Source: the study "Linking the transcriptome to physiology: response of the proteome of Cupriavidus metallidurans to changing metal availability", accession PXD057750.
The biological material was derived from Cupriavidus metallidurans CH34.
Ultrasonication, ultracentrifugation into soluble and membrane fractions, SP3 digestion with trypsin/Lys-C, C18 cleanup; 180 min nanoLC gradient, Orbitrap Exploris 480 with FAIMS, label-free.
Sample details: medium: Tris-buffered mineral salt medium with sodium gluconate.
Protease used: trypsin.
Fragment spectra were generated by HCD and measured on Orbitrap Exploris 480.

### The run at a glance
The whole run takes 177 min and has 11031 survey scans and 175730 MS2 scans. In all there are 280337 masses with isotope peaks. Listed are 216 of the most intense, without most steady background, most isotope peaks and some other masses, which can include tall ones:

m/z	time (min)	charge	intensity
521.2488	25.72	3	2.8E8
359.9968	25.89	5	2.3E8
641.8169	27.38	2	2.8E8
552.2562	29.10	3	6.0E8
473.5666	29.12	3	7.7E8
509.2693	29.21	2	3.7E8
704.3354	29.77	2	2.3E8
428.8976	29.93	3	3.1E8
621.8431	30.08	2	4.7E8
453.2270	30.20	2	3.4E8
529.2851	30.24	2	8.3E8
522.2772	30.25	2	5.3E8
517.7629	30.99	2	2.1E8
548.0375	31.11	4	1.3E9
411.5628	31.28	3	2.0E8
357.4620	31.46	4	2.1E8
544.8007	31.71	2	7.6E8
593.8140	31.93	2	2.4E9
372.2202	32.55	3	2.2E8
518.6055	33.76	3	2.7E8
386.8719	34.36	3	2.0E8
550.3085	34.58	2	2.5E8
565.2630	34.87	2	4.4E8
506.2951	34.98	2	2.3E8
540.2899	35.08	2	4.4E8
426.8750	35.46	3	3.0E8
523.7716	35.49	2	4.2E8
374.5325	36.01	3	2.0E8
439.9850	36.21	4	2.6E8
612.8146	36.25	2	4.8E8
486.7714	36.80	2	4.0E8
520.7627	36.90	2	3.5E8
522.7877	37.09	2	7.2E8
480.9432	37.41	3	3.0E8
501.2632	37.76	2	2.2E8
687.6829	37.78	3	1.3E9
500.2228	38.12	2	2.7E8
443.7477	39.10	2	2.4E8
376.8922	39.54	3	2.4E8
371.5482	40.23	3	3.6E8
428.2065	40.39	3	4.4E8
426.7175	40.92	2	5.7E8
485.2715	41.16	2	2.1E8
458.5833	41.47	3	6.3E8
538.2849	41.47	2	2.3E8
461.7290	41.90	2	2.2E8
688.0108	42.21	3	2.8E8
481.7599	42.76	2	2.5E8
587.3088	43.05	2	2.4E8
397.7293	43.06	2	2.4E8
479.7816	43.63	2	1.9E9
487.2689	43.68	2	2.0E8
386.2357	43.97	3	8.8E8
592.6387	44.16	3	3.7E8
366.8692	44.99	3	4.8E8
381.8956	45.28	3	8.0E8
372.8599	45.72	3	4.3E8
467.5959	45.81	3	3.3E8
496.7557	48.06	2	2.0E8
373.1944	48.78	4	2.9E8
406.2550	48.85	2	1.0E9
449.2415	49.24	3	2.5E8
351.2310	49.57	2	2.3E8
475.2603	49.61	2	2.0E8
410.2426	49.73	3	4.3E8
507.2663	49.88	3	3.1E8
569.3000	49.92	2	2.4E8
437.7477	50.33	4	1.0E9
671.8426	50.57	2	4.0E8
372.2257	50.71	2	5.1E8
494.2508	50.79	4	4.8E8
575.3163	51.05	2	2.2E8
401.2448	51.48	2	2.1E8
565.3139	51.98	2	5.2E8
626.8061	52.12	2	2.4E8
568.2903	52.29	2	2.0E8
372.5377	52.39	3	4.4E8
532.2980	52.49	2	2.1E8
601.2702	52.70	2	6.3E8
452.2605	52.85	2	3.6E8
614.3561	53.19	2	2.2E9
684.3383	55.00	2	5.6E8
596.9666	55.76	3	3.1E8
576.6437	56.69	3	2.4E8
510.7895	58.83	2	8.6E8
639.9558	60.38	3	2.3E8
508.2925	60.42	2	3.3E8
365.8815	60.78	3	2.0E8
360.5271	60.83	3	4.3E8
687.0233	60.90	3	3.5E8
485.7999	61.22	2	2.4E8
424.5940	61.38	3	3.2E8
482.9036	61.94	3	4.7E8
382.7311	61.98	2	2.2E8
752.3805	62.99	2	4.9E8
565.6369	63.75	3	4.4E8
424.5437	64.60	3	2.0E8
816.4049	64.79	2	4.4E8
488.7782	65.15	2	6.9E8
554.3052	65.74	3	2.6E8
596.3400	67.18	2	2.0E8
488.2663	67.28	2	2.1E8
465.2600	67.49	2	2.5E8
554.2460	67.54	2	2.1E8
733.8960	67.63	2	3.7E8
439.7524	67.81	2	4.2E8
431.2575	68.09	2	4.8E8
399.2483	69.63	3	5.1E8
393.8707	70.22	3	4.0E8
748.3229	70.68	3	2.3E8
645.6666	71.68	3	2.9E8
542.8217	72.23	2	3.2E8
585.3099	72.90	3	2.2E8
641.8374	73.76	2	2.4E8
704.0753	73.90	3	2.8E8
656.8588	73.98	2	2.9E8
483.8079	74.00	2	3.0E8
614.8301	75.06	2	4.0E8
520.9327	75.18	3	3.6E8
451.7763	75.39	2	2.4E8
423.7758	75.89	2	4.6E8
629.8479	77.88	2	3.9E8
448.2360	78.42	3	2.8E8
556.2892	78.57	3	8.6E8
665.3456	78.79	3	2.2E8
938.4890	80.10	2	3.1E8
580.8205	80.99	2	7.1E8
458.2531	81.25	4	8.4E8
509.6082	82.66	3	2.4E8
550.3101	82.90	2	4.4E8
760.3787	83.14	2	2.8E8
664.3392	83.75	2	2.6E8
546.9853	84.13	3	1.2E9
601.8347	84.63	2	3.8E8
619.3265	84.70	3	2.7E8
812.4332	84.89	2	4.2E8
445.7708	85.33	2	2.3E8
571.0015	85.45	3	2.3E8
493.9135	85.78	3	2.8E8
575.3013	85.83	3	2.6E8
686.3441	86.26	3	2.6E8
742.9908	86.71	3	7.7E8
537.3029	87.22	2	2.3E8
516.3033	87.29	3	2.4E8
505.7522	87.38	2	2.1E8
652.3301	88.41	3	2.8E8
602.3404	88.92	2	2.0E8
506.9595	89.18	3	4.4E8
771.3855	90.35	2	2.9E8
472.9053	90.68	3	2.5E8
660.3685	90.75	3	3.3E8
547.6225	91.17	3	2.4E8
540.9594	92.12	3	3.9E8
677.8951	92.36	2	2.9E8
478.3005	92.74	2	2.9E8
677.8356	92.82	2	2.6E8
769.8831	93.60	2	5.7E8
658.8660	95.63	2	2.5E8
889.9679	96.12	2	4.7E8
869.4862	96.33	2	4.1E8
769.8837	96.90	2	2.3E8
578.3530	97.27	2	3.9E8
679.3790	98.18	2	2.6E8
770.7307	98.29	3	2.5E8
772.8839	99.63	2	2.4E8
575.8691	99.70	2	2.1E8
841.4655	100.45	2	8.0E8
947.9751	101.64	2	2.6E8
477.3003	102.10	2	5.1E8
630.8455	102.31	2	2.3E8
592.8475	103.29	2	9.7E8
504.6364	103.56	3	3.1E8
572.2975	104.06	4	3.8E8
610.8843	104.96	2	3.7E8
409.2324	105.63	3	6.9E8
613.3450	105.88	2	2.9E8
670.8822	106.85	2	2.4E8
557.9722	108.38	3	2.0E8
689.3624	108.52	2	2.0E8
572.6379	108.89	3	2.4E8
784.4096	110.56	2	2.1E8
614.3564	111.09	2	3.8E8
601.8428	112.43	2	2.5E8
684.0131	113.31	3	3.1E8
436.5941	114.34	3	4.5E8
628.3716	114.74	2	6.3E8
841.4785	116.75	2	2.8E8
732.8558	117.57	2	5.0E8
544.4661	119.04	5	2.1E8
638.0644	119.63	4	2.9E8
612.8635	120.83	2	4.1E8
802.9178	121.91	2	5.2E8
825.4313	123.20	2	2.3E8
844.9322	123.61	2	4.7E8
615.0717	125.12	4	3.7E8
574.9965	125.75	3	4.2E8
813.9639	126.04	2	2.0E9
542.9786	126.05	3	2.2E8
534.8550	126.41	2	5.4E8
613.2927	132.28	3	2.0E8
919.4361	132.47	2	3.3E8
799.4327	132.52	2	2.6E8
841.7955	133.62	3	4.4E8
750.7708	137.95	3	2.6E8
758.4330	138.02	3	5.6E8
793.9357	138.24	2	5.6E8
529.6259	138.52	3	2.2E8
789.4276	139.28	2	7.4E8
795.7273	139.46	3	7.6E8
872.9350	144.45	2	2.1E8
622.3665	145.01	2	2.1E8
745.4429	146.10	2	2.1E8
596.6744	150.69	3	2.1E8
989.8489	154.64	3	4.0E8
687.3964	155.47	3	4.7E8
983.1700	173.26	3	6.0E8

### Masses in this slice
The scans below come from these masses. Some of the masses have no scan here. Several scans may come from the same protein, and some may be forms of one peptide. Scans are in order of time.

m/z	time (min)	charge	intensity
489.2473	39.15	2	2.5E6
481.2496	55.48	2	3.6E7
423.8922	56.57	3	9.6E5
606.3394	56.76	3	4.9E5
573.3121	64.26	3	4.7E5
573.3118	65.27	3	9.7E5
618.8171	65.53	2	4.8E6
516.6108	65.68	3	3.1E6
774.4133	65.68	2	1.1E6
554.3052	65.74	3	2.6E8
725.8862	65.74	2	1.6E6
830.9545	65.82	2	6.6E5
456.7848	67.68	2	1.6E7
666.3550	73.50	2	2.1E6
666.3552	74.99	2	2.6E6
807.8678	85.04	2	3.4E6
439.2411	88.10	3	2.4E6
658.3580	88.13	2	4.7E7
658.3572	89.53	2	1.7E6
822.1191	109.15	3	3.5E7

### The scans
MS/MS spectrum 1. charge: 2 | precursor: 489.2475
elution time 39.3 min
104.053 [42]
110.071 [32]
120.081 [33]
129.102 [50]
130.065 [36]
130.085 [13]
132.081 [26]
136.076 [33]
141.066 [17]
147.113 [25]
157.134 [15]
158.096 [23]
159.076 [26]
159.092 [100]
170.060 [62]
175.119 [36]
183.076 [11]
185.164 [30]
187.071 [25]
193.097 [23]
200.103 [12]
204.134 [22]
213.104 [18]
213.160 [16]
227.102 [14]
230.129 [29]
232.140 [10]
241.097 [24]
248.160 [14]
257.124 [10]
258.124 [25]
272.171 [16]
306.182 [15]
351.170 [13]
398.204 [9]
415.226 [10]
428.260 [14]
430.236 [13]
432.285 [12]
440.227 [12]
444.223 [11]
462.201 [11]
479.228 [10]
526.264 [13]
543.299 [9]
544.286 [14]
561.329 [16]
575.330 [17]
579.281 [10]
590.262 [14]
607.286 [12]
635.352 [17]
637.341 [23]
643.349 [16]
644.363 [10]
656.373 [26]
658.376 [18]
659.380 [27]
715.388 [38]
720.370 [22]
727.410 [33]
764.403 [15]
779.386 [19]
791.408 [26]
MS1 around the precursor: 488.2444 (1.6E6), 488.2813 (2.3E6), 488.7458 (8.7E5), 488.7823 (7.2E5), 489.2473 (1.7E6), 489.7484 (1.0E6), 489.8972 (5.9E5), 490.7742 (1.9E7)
Matched peaks: 147.113 y1, 204.134 y2, 351.170 y3, 479.228 y4, 607.286 y5, 720.370 y6, 791.408 y7, 258.124 b2, 129.102 y1-H2O, 130.085 y1-NH3, 462.201 y4-NH3, 590.262 y5-NH3, 656.373 y6-CH4SO, 727.410 y7-CH4SO, 230.129 a2, 104.053 immonium M, 159.092 immonium W
Rank 1: WALQQM[Oxidation]GK [0.99]
Source protein: 4-hydroxy-tetrahydrodipicolinate synthase (dapA, Q1LPH2)

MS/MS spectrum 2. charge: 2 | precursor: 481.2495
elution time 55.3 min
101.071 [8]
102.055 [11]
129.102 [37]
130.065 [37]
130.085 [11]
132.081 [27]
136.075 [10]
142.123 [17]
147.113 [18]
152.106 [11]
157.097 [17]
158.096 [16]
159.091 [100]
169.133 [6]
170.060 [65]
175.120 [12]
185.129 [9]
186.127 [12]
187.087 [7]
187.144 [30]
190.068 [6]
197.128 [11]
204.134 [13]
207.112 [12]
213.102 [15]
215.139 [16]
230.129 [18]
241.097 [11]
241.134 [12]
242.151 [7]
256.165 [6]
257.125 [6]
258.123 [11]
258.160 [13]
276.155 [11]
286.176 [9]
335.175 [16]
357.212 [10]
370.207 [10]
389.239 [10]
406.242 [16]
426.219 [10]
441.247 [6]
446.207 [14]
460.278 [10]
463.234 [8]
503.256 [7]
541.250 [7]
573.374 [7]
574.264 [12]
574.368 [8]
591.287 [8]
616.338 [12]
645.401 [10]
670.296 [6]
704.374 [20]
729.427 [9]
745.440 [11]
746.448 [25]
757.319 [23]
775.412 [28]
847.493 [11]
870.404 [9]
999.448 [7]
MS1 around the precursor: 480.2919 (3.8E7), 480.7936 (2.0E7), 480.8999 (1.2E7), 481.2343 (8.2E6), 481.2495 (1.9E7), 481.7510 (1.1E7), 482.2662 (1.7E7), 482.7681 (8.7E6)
Compared with scan 1, this peptide measures about 16.00 Da lighter. Shared peaks include scan 1's b2, y1 and y2. Shifted by that mass: that scan's y3 to 335.175, y4 to 463.234, y5 to 591.287, y6 to 704.374, y7 to 775.412.
Matched peaks: 147.113 y1, 204.134 y2, 335.175 y3, 463.234 y4, 591.287 y5, 704.374 y6, 775.412 y7, 258.123 b2, 129.102 y1-H2O, 130.085 y1-NH3, 446.207 y4-NH3, 574.264 y5-NH3, 230.129 a2, 370.207 internal LQQ, 441.247 internal ALQQ, 101.071 immonium Q, 159.091 immonium W
Rank 1: WALQQMGK [0.99]
Source protein: 4-hydroxy-tetrahydrodipicolinate synthase (dapA, Q1LPH2)
Probable co-eluting peptide: WVGVELSEDNHR, 3+, precursor 480.90. Ions: 175.120 y1, 426.219 y3, 541.250 y4, 757.319 y6, 870.404 y7, 999.448 y8

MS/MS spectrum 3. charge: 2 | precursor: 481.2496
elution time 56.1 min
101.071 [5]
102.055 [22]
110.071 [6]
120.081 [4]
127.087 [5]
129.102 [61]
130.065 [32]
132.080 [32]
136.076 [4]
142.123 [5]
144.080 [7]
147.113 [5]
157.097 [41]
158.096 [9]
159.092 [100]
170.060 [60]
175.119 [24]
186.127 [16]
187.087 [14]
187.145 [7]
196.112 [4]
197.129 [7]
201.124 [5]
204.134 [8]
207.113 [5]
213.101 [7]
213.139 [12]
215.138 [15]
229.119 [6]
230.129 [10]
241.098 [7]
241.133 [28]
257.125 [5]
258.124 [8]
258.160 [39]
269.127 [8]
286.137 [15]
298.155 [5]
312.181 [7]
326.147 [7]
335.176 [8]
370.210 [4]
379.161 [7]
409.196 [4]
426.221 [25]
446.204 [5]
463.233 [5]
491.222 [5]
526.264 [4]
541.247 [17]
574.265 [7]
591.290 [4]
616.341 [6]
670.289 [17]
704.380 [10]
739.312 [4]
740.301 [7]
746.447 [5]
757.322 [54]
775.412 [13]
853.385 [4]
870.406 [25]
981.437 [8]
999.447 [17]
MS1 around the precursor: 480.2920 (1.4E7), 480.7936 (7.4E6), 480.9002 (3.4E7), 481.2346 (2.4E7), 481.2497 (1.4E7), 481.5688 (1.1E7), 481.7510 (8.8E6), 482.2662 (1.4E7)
The same precursor as scan 2. Recurring here: scan 2's b2, y1, y2, y3, y4, y5, y6 and y7.
Matched peaks: 147.113 y1, 204.134 y2, 335.176 y3, 463.233 y4, 591.290 y5, 704.380 y6, 775.412 y7, 258.124 b2, 129.102 y1-H2O, 446.204 y4-NH3, 574.265 y5-NH3, 230.129 a2, 101.071 immonium Q, 159.092 immonium W
Rank 1: WALQQMGK [0.99]
Source protein: 4-hydroxy-tetrahydrodipicolinate synthase (dapA, Q1LPH2)
Probable co-eluting peptide: WVGVELSEDNHR, 3+, precursor 480.90. Ions: 175.119 y1, 426.221 y3, 541.247 y4, 670.289 y5, 757.322 y6, 870.406 y7, 999.447 y8

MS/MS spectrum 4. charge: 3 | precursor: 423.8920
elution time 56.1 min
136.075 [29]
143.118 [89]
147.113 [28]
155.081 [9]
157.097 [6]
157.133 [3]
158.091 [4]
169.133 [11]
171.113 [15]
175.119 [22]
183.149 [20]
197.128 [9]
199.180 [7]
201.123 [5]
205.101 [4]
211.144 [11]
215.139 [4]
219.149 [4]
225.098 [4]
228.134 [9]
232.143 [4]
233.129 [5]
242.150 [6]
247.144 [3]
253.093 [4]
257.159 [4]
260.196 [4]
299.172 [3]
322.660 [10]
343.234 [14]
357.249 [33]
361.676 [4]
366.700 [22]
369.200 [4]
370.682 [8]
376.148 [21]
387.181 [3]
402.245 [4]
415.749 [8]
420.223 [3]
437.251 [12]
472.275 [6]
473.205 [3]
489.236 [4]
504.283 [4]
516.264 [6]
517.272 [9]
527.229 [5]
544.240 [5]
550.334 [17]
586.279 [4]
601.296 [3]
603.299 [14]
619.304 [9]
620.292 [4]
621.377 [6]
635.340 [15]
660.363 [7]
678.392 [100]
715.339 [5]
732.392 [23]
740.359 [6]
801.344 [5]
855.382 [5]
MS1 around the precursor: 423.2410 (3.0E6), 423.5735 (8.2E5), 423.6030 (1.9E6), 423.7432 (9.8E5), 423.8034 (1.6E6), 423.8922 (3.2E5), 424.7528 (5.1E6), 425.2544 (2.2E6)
Matched peaks: 175.119 y1, 402.245 y3, 517.272 y4, 527.229 b4, 158.091 y1-NH3
Rank 1: LHM[Oxidation]ELIDLNR [0.90]
Source protein: 4-hydroxy-tetrahydrodipicolinate synthase (dapA, Q1LPH2)

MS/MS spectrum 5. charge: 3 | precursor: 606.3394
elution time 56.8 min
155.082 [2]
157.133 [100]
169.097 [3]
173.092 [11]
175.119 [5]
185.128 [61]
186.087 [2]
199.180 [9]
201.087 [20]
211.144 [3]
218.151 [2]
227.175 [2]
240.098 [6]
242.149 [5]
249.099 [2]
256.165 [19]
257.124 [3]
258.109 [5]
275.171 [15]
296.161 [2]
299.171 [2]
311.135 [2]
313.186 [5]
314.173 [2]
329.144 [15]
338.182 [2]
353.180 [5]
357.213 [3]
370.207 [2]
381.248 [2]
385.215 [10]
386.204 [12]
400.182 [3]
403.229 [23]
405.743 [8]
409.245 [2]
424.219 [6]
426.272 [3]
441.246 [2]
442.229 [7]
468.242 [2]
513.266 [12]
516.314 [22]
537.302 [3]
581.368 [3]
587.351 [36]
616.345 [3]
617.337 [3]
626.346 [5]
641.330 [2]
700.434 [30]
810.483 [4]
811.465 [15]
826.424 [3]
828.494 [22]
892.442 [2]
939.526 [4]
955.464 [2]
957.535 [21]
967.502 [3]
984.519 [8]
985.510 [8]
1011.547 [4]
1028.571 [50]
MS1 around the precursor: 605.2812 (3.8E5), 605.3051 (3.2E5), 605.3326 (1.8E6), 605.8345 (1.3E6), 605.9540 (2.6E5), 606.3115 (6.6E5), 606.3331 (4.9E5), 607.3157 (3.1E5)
Matched peaks: 175.119 y1, 641.330 y5, 826.424 y7, 955.464 y8, 581.368 b5
Rank 1: RLPLTPLAEGQHETVR [0.45]
Source protein: 4-hydroxy-tetrahydrodipicolinate synthase (dapA, Q1LPH2), if the peptide is right

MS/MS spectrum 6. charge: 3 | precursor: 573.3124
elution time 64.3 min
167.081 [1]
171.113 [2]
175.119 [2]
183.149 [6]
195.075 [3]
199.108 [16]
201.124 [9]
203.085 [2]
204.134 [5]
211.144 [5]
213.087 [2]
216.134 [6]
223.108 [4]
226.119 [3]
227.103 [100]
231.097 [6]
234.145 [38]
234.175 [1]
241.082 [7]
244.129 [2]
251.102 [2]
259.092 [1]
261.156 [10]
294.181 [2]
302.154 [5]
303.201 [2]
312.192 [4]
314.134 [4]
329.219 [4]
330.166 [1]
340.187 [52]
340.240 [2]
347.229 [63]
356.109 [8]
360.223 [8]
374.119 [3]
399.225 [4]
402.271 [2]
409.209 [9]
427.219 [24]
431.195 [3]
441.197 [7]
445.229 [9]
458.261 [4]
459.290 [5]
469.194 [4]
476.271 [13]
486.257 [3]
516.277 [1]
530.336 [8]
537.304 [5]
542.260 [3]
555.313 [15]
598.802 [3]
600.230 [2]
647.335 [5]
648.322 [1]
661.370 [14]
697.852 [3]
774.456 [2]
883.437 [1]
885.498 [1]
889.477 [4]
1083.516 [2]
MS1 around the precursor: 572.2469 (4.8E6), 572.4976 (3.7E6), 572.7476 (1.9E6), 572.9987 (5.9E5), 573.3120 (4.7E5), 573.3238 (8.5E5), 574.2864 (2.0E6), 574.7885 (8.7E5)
Matched peaks: 175.119 y1, 883.437 y7, 1083.516 y9, 542.260 y9++, 598.802 y10++, 647.335 y11++, 697.852 y12++, 211.144 b2, 244.129 y4-NH3++, 183.149 a2
Rank 1: LPLTPLAEGQH[Carbamidomethyl]ETVR [0.35]
Source protein: 4-hydroxy-tetrahydrodipicolinate synthase (dapA, Q1LPH2), if the peptide is right

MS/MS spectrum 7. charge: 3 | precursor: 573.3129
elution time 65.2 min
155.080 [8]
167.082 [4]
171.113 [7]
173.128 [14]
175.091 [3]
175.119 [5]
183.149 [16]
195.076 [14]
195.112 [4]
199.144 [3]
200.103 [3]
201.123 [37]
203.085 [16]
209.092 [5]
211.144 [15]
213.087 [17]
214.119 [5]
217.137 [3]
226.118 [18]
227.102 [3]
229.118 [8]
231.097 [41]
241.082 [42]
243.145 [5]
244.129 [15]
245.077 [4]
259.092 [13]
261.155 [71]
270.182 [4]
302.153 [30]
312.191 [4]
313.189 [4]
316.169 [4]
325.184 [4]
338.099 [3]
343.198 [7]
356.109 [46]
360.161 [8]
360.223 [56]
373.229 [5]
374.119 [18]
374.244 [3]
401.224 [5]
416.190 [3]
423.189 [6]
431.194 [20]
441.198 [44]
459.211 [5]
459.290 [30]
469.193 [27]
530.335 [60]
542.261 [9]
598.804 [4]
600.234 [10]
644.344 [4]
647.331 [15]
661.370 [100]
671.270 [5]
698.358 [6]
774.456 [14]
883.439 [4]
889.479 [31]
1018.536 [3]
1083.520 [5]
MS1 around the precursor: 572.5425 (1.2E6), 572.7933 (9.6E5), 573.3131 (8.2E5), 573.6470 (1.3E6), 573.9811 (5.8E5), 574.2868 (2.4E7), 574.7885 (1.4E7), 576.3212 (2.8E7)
Matched peaks: 175.119 y1, 698.358 y5, 883.439 y7, 1083.520 y9, 542.261 y9++, 598.804 y10++, 647.331 y11++, 211.144 b2, 244.129 y4-NH3++, 183.149 a2
Rank 1: LPLTPLAEGQH[Carbamidomethyl]ETVR [0.35]
Source protein: 4-hydroxy-tetrahydrodipicolinate synthase (dapA, Q1LPH2), if the peptide is right

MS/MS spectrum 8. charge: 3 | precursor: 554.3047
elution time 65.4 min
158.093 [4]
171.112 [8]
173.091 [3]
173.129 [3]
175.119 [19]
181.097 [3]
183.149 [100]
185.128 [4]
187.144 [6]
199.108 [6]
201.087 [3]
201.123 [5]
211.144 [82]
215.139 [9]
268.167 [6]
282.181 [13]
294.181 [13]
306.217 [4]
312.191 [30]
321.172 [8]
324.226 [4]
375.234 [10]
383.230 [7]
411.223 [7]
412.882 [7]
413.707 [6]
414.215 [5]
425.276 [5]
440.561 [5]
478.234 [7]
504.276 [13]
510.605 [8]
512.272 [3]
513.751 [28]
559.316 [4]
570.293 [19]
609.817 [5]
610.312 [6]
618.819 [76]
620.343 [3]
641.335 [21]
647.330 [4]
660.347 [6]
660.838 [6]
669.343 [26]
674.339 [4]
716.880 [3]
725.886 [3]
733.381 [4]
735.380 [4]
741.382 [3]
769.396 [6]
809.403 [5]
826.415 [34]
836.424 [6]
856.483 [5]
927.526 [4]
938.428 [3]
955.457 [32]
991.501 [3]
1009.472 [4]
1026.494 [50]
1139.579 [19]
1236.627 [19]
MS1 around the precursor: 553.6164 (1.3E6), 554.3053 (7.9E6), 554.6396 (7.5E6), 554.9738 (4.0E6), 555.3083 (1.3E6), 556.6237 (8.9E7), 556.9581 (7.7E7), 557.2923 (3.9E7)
Matched peaks: 175.119 y1, 375.234 y3, 504.276 y4, 641.335 y5, 321.172 y5++, 769.396 y6, 826.415 y7, 413.707 y7++, 955.457 y8, 478.234 y8++, 1026.494 y9, 513.751 y9++, 1139.579 y10, 570.293 y10++, 1236.627 y11, 618.819 y11++, 669.343 y12++, 725.886 y13++, 211.144 b2, 324.226 b3, 425.276 b4, 158.093 y1-NH3, 938.428 y8-NH3, 1009.472 y9-NH3, 609.817 y11-H2O++, 610.312 y11-NH3++, 716.880 y13-H2O++, 306.217 b3-H2O, 735.380 b14-NH3++, 183.149 a2, 171.112 internal TP-CO, 173.091 internal AE-CO, 173.129 internal TV-CO, 181.097 internal TP-H2O, 185.128 internal LA, 187.144 internal LT-CO, 199.108 internal TP, 201.087 internal AE, 201.123 internal TV, 215.139 internal LT, 282.181 internal PLA, 294.181 internal PLT-H2O, 312.191 internal PLT, 383.230 internal TPLA, 411.223 internal PLAE
Rank 1: LPLTPLAEGQHETVR [0.99]
Source protein: 4-hydroxy-tetrahydrodipicolinate synthase (dapA, Q1LPH2)

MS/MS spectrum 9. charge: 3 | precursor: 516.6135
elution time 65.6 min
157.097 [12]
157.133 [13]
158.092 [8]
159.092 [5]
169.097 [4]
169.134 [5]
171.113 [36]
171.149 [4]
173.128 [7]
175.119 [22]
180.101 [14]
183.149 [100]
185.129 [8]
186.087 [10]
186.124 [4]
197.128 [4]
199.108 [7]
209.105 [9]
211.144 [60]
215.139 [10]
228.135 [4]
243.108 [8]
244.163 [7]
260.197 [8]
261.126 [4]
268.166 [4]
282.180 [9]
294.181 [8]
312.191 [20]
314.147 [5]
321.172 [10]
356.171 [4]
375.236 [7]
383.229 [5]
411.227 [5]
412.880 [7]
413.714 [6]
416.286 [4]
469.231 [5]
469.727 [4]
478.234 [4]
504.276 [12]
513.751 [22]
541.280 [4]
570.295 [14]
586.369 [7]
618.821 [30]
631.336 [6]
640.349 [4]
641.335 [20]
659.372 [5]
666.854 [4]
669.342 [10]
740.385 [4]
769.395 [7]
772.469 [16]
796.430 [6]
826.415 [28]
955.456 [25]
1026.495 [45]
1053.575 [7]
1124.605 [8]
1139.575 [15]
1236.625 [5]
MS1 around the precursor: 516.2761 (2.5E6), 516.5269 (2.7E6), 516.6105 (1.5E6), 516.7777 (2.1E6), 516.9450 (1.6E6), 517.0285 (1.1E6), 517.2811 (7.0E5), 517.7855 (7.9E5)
Relative to scan 8, this peptide measures about 113.07 Da lighter. The peaks in common include scan 8's y8++, y9, y9++, y10, y10++, y11, y11++ and y12++.
Matched peaks: 175.119 y1, 375.236 y3, 504.276 y4, 641.335 y5, 321.172 y5++, 769.395 y6, 826.415 y7, 413.714 y7++, 955.456 y8, 478.234 y8++, 1026.495 y9, 513.751 y9++, 1139.575 y10, 570.295 y10++, 1236.625 y11, 618.821 y11++, 412.880 y11+++, 669.342 y12++, 211.144 b2, 312.191 b3, 158.092 y1-NH3, 469.231 y8-H2O++, 294.181 b3-H2O, 183.149 a2, 157.133 internal LA-CO, 171.113 internal TP-CO, 185.129 internal LA, 186.087 internal GQ, 197.128 internal LT-H2O, 199.108 internal TP, 215.139 internal LT, 282.180 internal PLA, 383.229 internal TPLA
Rank 1: PLTPLAEGQHETVR [0.90]
Source protein: 4-hydroxy-tetrahydrodipicolinate synthase (dapA, Q1LPH2)

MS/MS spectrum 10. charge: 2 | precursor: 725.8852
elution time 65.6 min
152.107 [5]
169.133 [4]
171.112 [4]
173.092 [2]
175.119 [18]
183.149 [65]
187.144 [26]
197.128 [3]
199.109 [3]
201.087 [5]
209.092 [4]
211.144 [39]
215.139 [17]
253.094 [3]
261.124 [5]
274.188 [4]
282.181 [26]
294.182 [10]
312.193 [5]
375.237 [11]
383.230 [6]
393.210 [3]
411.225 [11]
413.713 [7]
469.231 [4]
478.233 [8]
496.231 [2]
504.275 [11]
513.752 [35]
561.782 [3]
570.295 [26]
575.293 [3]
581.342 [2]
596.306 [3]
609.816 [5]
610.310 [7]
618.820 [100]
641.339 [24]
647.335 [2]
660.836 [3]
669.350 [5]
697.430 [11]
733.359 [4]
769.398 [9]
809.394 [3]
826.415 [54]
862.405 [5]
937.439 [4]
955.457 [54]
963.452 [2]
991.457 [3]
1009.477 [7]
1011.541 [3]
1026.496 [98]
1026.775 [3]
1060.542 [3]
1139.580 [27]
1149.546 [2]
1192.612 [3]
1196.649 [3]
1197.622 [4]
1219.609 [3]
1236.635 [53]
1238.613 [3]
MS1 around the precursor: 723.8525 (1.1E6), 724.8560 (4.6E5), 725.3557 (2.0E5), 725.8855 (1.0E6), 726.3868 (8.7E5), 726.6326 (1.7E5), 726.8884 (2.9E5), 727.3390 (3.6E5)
Compared with scan 9, this peptide measures about 97.06 Da lighter. The peaks in common include that scan's y8++, y9, y9++, y10, y10++, y11, y11++ and y12++.
Matched peaks: 175.119 y1, 274.188 y2, 375.237 y3, 504.275 y4, 641.339 y5, 769.398 y6, 826.415 y7, 413.713 y7++, 955.457 y8, 478.233 y8++, 1026.496 y9, 513.752 y9++, 1139.580 y10, 570.295 y10++, 1236.635 y11, 618.820 y11++, 669.350 y12++, 215.139 b2, 312.193 b3, 809.394 y7-NH3, 469.231 y8-H2O++, 1009.477 y9-NH3, 561.782 y10-NH3++, 1219.609 y11-NH3, 609.816 y11-H2O++, 610.310 y11-NH3++, 660.836 y12-NH3++, 197.128 b2-H2O, 294.182 b3-H2O, 187.144 a2, 171.112 internal TP-CO, 173.092 internal AE-CO, 183.149 internal PL-CO, 199.109 internal TP, 201.087 internal AE, 211.144 internal PL, 282.181 internal PLA, 383.230 internal TPLA, 411.225 internal PLAE, 596.306 internal PLAEGQ
Rank 1: LTPLAEGQHETVR [0.99]
Source protein: 4-hydroxy-tetrahydrodipicolinate synthase (dapA, Q1LPH2)

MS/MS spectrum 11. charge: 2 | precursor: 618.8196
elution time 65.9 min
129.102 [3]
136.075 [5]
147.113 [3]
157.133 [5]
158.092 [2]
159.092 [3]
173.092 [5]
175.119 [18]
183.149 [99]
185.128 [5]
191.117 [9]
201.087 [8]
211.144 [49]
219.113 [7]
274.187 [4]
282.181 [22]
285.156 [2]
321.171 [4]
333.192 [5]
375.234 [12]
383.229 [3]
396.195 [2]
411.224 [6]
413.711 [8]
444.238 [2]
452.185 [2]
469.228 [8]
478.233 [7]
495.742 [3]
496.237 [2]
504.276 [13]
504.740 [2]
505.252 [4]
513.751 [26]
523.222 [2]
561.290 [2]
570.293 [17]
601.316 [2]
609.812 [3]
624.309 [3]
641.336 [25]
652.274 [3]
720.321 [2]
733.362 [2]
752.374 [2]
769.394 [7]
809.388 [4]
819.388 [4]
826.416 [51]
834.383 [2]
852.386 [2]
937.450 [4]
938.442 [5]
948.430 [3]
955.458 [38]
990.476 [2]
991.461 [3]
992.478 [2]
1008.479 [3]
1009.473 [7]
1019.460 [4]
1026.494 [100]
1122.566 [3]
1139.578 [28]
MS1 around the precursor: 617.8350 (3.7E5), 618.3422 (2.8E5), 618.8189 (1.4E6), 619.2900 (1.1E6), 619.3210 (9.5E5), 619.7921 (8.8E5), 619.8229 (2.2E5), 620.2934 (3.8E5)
Against scan 10, the neutral mass is about 214.13 Da lighter. The peaks in common include that scan's y7, y7++, y8, y8++, y9, y9++, y10 and y10++.
Matched peaks: 175.119 y1, 274.187 y2, 375.234 y3, 504.276 y4, 641.336 y5, 321.171 y5++, 769.394 y6, 826.416 y7, 413.711 y7++, 955.458 y8, 478.233 y8++, 1026.494 y9, 513.751 y9++, 1139.578 y10, 570.293 y10++, 211.144 b2, 282.181 b3, 411.224 b4, 733.362 b7, 158.092 y1-NH3, 624.309 y5-NH3, 752.374 y6-NH3, 809.388 y7-NH3, 937.450 y8-H2O, 469.228 y8-H2O++, 1008.479 y9-H2O, 1009.473 y9-NH3, 561.290 y10-H2O++, 183.149 a2, 383.229 a4, 609.812 p-H2O++, 157.133 internal LA-CO, 173.092 internal AE-CO, 185.128 internal LA, 201.087 internal AE, 452.185 internal EGQH
Rank 1: PLAEGQHETVR [0.99]
Source protein: 4-hydroxy-tetrahydrodipicolinate synthase (dapA, Q1LPH2)

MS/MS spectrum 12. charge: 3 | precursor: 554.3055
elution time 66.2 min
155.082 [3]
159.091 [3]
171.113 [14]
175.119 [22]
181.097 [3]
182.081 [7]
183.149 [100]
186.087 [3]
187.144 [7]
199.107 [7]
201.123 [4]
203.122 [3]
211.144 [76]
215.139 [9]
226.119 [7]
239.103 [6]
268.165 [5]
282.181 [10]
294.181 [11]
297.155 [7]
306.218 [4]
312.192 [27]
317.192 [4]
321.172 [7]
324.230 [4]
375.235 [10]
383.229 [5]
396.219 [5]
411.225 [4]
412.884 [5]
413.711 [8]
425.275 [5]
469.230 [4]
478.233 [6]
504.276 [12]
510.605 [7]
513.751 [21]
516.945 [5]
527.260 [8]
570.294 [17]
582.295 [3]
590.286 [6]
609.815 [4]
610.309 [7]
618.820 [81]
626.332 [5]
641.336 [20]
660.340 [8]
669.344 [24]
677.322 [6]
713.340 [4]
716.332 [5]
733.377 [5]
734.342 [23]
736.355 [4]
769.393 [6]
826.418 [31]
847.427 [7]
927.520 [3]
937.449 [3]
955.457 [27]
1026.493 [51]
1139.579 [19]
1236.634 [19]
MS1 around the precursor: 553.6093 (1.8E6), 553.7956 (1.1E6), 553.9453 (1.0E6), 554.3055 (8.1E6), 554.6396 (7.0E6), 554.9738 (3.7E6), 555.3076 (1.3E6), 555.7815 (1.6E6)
Same precursor as scan 8. Recurring here: that scan's y8++, y9, y9++, y10, y10++, y11, y11++ and y12++.
Matched peaks: 175.119 y1, 375.235 y3, 504.276 y4, 641.336 y5, 321.172 y5++, 769.393 y6, 826.418 y7, 413.711 y7++, 955.457 y8, 478.233 y8++, 1026.493 y9, 513.751 y9++, 1139.579 y10, 570.294 y10++, 1236.634 y11, 618.820 y11++, 669.344 y12++, 211.144 b2, 324.230 b3, 425.275 b4, 937.449 y8-H2O, 469.230 y8-H2O++, 609.815 y11-H2O++, 610.309 y11-NH3++, 660.340 y12-H2O++, 306.218 b3-H2O, 183.149 a2, 171.113 internal TP-CO, 181.097 internal TP-H2O, 186.087 internal GQ, 187.144 internal LT-CO, 199.107 internal TP, 201.123 internal TV, 215.139 internal LT, 282.181 internal PLA, 294.181 internal PLT-H2O, 312.192 internal PLT, 383.229 internal TPLA, 411.225 internal PLAE
Rank 1: LPLTPLAEGQHETVR [0.99]
Source protein: 4-hydroxy-tetrahydrodipicolinate synthase (dapA, Q1LPH2)

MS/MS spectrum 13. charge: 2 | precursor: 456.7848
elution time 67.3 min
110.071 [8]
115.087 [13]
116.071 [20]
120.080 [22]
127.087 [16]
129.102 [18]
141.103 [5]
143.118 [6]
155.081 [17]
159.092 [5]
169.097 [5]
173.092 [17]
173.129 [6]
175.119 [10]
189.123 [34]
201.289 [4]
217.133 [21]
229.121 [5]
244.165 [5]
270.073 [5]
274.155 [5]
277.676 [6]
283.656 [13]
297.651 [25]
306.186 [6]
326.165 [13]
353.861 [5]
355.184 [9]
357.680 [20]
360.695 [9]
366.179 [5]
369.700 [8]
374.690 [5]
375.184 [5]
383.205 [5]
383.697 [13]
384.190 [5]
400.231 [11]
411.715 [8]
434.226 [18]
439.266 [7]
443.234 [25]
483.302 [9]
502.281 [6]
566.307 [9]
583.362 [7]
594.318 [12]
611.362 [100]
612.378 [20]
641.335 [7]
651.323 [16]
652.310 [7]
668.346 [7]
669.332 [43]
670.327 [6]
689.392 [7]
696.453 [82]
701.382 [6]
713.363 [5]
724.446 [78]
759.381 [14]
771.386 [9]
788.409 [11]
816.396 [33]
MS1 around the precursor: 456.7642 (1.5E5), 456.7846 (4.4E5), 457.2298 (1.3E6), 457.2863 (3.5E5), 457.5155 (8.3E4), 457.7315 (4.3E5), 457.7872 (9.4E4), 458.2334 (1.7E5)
Matched peaks: 189.123 y2, 483.302 b5, 277.676 b6++, 611.362 b7, 306.186 b7++, 724.446 b8, 696.453 a8
Rank 1: RALAAAGLLG [0.90]
Source protein: 4-hydroxy-tetrahydrodipicolinate synthase (dapA, Q1LPH2)

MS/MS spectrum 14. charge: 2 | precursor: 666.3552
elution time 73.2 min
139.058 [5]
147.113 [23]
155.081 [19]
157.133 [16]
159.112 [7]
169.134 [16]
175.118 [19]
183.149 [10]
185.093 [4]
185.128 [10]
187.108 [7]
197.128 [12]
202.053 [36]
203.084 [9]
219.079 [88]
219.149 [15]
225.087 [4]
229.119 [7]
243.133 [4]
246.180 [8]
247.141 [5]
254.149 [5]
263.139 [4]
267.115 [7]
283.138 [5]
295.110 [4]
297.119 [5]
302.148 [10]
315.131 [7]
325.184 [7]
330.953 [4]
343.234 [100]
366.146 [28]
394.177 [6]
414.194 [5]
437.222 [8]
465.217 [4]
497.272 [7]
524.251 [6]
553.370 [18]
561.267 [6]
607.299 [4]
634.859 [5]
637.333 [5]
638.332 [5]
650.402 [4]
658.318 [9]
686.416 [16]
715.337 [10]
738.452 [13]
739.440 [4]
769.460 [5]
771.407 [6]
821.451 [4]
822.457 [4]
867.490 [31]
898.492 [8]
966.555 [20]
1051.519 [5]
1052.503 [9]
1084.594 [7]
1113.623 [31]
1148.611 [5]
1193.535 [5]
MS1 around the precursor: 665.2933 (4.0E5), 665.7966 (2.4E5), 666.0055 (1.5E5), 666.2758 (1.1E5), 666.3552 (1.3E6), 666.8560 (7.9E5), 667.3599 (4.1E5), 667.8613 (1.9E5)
Matched peaks: 147.113 y1, 246.180 y2, 343.234 y3, 553.370 y5, 738.452 y7, 867.490 y8, 966.555 y9, 1113.623 y10, 219.079 b2, 366.146 b3, 465.217 b4, 155.081 b2-CH4SO, 302.148 b3-CH4SO, 715.337 b7-CH4SO, 437.222 a4, 169.134 internal PV-CO, 197.128 internal PV, 219.149 internal FV-CO, 229.119 internal VE, 247.141 internal FV, 267.115 internal M[Oxidation]F-CO, 283.138 internal ANP, 295.110 internal M[Oxidation]F, 297.119 internal EAN-H2O, 315.131 internal EAN, 325.184 internal NPI, 394.177 internal M[Oxidation]FV, 414.194 internal VEAN
Rank 1: AM[Oxidation]FVEANPIPVK [0.99]
Source protein: 4-hydroxy-tetrahydrodipicolinate synthase (dapA, Q1LPH2)

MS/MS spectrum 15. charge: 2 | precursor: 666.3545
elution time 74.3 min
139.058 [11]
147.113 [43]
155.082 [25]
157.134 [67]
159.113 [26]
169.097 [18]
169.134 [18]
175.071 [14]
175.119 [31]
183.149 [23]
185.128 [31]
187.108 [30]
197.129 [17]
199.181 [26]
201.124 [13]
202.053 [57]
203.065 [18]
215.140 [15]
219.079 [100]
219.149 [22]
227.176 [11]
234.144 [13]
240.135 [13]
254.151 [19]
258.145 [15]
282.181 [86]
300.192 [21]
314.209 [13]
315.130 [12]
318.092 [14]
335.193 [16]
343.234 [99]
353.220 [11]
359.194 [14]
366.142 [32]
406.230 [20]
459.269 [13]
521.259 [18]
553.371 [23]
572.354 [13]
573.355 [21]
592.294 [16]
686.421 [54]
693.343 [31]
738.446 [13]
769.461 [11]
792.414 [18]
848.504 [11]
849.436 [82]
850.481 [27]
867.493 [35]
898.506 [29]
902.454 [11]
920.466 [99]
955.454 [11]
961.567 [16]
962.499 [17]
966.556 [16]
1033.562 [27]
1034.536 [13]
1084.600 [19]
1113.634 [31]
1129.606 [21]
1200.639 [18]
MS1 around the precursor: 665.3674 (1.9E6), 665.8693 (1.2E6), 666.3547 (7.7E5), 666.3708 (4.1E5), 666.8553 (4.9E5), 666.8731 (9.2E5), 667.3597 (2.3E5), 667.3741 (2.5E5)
Same precursor as scan 14. Recurring here: scan 14's b3, y1, y3, y5, y7, y8, y9 and y10.
Matched peaks: 147.113 y1, 343.234 y3, 553.371 y5, 738.446 y7, 867.493 y8, 966.556 y9, 1113.634 y10, 219.079 b2, 366.142 b3, 155.082 b2-CH4SO, 315.130 internal EAN
Rank 1: AM[Oxidation]FVEANPIPVK [0.99]
Source protein: 4-hydroxy-tetrahydrodipicolinate synthase (dapA, Q1LPH2)
Probable co-eluting peptide: VSLIAGVTADATSK, 2+, precursor 666.87. Ions: 187.108 b2, 234.144 y2, 300.192 b3, 335.193 y3, 406.230 y4, 521.259 y5, 592.294 y6, 693.343 y7, 792.414 y8, 849.436 y9, 920.466 y10

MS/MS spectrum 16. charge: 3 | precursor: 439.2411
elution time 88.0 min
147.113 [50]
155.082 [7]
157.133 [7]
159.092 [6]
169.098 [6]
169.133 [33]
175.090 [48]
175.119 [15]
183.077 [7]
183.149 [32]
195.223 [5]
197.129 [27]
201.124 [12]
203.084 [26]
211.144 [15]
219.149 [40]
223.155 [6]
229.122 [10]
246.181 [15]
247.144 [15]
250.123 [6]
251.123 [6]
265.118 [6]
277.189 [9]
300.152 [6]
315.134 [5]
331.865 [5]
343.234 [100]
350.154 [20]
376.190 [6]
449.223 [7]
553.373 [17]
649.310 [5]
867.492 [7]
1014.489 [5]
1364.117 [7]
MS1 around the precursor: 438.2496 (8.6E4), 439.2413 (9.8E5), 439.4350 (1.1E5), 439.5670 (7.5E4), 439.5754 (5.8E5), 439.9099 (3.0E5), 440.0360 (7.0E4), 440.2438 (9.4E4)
Relative to scan 15, this peptide measures about 15.99 Da lighter. Shared peaks include that scan's y1, y3, y5 and y8. Moved by the same mass: that scan's b2 to 203.084, b3 to 350.154.
Matched peaks: 147.113 y1, 246.181 y2, 343.234 y3, 553.373 y5, 277.189 y5++, 867.492 y8, 203.084 b2, 350.154 b3, 449.223 b4, 649.310 b6, 175.090 a2, 169.133 internal PV-CO, 183.149 internal PI-CO, 197.129 internal PV, 211.144 internal PI, 219.149 internal FV-CO, 247.144 internal FV, 376.190 internal FVE
Rank 1: AMFVEANPIPVK [0.99]
Source protein: 4-hydroxy-tetrahydrodipicolinate synthase (dapA, Q1LPH2)

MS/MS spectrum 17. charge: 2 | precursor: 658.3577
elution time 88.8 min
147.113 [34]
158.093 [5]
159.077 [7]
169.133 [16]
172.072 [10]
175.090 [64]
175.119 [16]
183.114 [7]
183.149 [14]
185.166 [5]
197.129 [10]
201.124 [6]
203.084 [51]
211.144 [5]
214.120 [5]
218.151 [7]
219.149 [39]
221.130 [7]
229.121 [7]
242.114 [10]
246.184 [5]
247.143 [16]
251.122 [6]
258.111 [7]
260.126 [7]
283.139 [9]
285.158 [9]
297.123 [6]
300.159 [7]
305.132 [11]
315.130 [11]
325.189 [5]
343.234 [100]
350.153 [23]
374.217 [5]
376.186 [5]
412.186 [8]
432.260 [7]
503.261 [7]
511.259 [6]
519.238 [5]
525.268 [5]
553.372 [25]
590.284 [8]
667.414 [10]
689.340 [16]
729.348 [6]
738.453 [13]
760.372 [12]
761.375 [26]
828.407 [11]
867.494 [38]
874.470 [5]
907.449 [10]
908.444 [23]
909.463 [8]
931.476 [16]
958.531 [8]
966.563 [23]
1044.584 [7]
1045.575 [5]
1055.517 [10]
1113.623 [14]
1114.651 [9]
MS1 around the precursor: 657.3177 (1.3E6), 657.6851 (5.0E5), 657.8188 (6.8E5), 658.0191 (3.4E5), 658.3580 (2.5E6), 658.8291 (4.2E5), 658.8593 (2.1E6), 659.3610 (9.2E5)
Same neutral mass as scan 16, at another charge. The peaks in common include scan 16's b2, b3, y1, y2, y3, y5 and y8.
Matched peaks: 147.113 y1, 246.184 y2, 343.234 y3, 553.372 y5, 667.414 y6, 738.453 y7, 867.494 y8, 966.563 y9, 1113.623 y10, 203.084 b2, 350.153 b3, 175.090 a2, 169.133 internal PV-CO, 183.149 internal PI-CO, 197.129 internal PV, 201.124 internal VE-CO, 211.144 internal PI, 219.149 internal FV-CO, 229.121 internal VE, 247.143 internal FV, 283.139 internal ANP, 315.130 internal EAN, 325.189 internal NPI, 376.186 internal FVE, 412.186 internal EANP
Rank 1: AMFVEANPIPVK [0.99]
Source protein: 4-hydroxy-tetrahydrodipicolinate synthase (dapA, Q1LPH2)
Probable co-eluting peptide: TGTFFAWEQAR, 2+, precursor 657.32. Ions: 159.077 b2, 175.119 y1, 260.126 b3, 374.217 y3, 503.261 y4, 689.340 y5, 760.372 y6, 907.449 y7

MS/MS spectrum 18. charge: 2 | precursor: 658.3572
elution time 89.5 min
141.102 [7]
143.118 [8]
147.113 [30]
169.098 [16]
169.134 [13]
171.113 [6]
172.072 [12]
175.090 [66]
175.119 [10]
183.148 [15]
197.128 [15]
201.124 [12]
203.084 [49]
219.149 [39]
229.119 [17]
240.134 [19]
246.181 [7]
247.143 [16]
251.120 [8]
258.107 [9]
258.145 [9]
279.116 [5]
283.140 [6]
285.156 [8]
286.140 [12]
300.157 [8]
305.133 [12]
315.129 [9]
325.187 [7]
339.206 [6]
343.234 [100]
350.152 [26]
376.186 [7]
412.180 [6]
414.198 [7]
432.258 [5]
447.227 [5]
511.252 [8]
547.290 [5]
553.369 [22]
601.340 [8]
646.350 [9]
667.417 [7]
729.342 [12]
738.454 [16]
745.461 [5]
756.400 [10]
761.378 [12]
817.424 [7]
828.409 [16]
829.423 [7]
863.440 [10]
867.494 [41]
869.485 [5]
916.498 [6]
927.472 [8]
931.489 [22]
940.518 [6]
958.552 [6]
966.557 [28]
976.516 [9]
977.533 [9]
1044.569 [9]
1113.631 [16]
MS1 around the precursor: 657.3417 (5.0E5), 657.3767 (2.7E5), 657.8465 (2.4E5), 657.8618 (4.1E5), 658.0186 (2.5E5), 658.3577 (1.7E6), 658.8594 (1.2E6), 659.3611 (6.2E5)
Same precursor as scan 17. Shared peaks include scan 17's y2, y3, y5, y6, y7, y8, y9 and y10.
Matched peaks: 147.113 y1, 246.181 y2, 343.234 y3, 553.369 y5, 667.417 y6, 738.454 y7, 867.494 y8, 966.557 y9, 1113.631 y10, 203.084 b2, 350.152 b3, 175.090 a2, 169.134 internal PV-CO, 197.128 internal PV, 201.124 internal VE-CO, 219.149 internal FV-CO, 229.119 internal VE, 247.143 internal FV, 251.120 internal MF-CO, 279.116 internal MF, 283.140 internal ANP, 300.157 internal VEA, 315.129 internal EAN, 325.187 internal NPI, 376.186 internal FVE, 412.180 internal EANP, 414.198 internal VEAN
Rank 1: AMFVEANPIPVK [0.99]
Source protein: 4-hydroxy-tetrahydrodipicolinate synthase (dapA, Q1LPH2)

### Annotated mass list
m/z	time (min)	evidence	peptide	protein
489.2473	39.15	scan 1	WALQQM[Oxidation]GK	dapA
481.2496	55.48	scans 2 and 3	WALQQMGK	dapA
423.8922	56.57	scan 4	LHM[Oxidation]ELIDLNR	dapA
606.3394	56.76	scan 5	RLPLTPLAEGQHETVR (only a guess)	dapA, if the peptide is right
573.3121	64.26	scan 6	LPLTPLAEGQH[Carbamidomethyl]ETVR (only a guess)	dapA, if the peptide is right
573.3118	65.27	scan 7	LPLTPLAEGQH[Carbamidomethyl]ETVR (only a guess)	dapA, if the peptide is right
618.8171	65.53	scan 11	PLAEGQHETVR	dapA
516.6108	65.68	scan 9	PLTPLAEGQHETVR	dapA
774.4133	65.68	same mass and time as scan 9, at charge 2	PLTPLAEGQHETVR	dapA
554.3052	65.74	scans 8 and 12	LPLTPLAEGQHETVR	dapA
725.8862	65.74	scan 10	LTPLAEGQHETVR	dapA
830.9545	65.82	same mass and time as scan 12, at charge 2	LPLTPLAEGQHETVR	dapA
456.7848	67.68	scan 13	RALAAAGLLG	dapA
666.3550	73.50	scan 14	AM[Oxidation]FVEANPIPVK	dapA
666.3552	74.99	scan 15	AM[Oxidation]FVEANPIPVK	dapA
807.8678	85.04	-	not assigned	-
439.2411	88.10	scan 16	AMFVEANPIPVK	dapA
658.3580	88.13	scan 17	AMFVEANPIPVK	dapA
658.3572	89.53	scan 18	AMFVEANPIPVK	dapA
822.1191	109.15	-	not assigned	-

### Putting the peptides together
- Scans 1, 2, 3, 4, 8, 9, 10, 11, 12, 13, 14, 15, 16, 17 and 18: 8 peptides of 4-hydroxy-tetrahydrodipicolinate synthase (dapA, Q1LPH2). These scans cover residues 234-263 and 270-294 of its 294 residues. Scans 5, 6 and 7 may belong here too.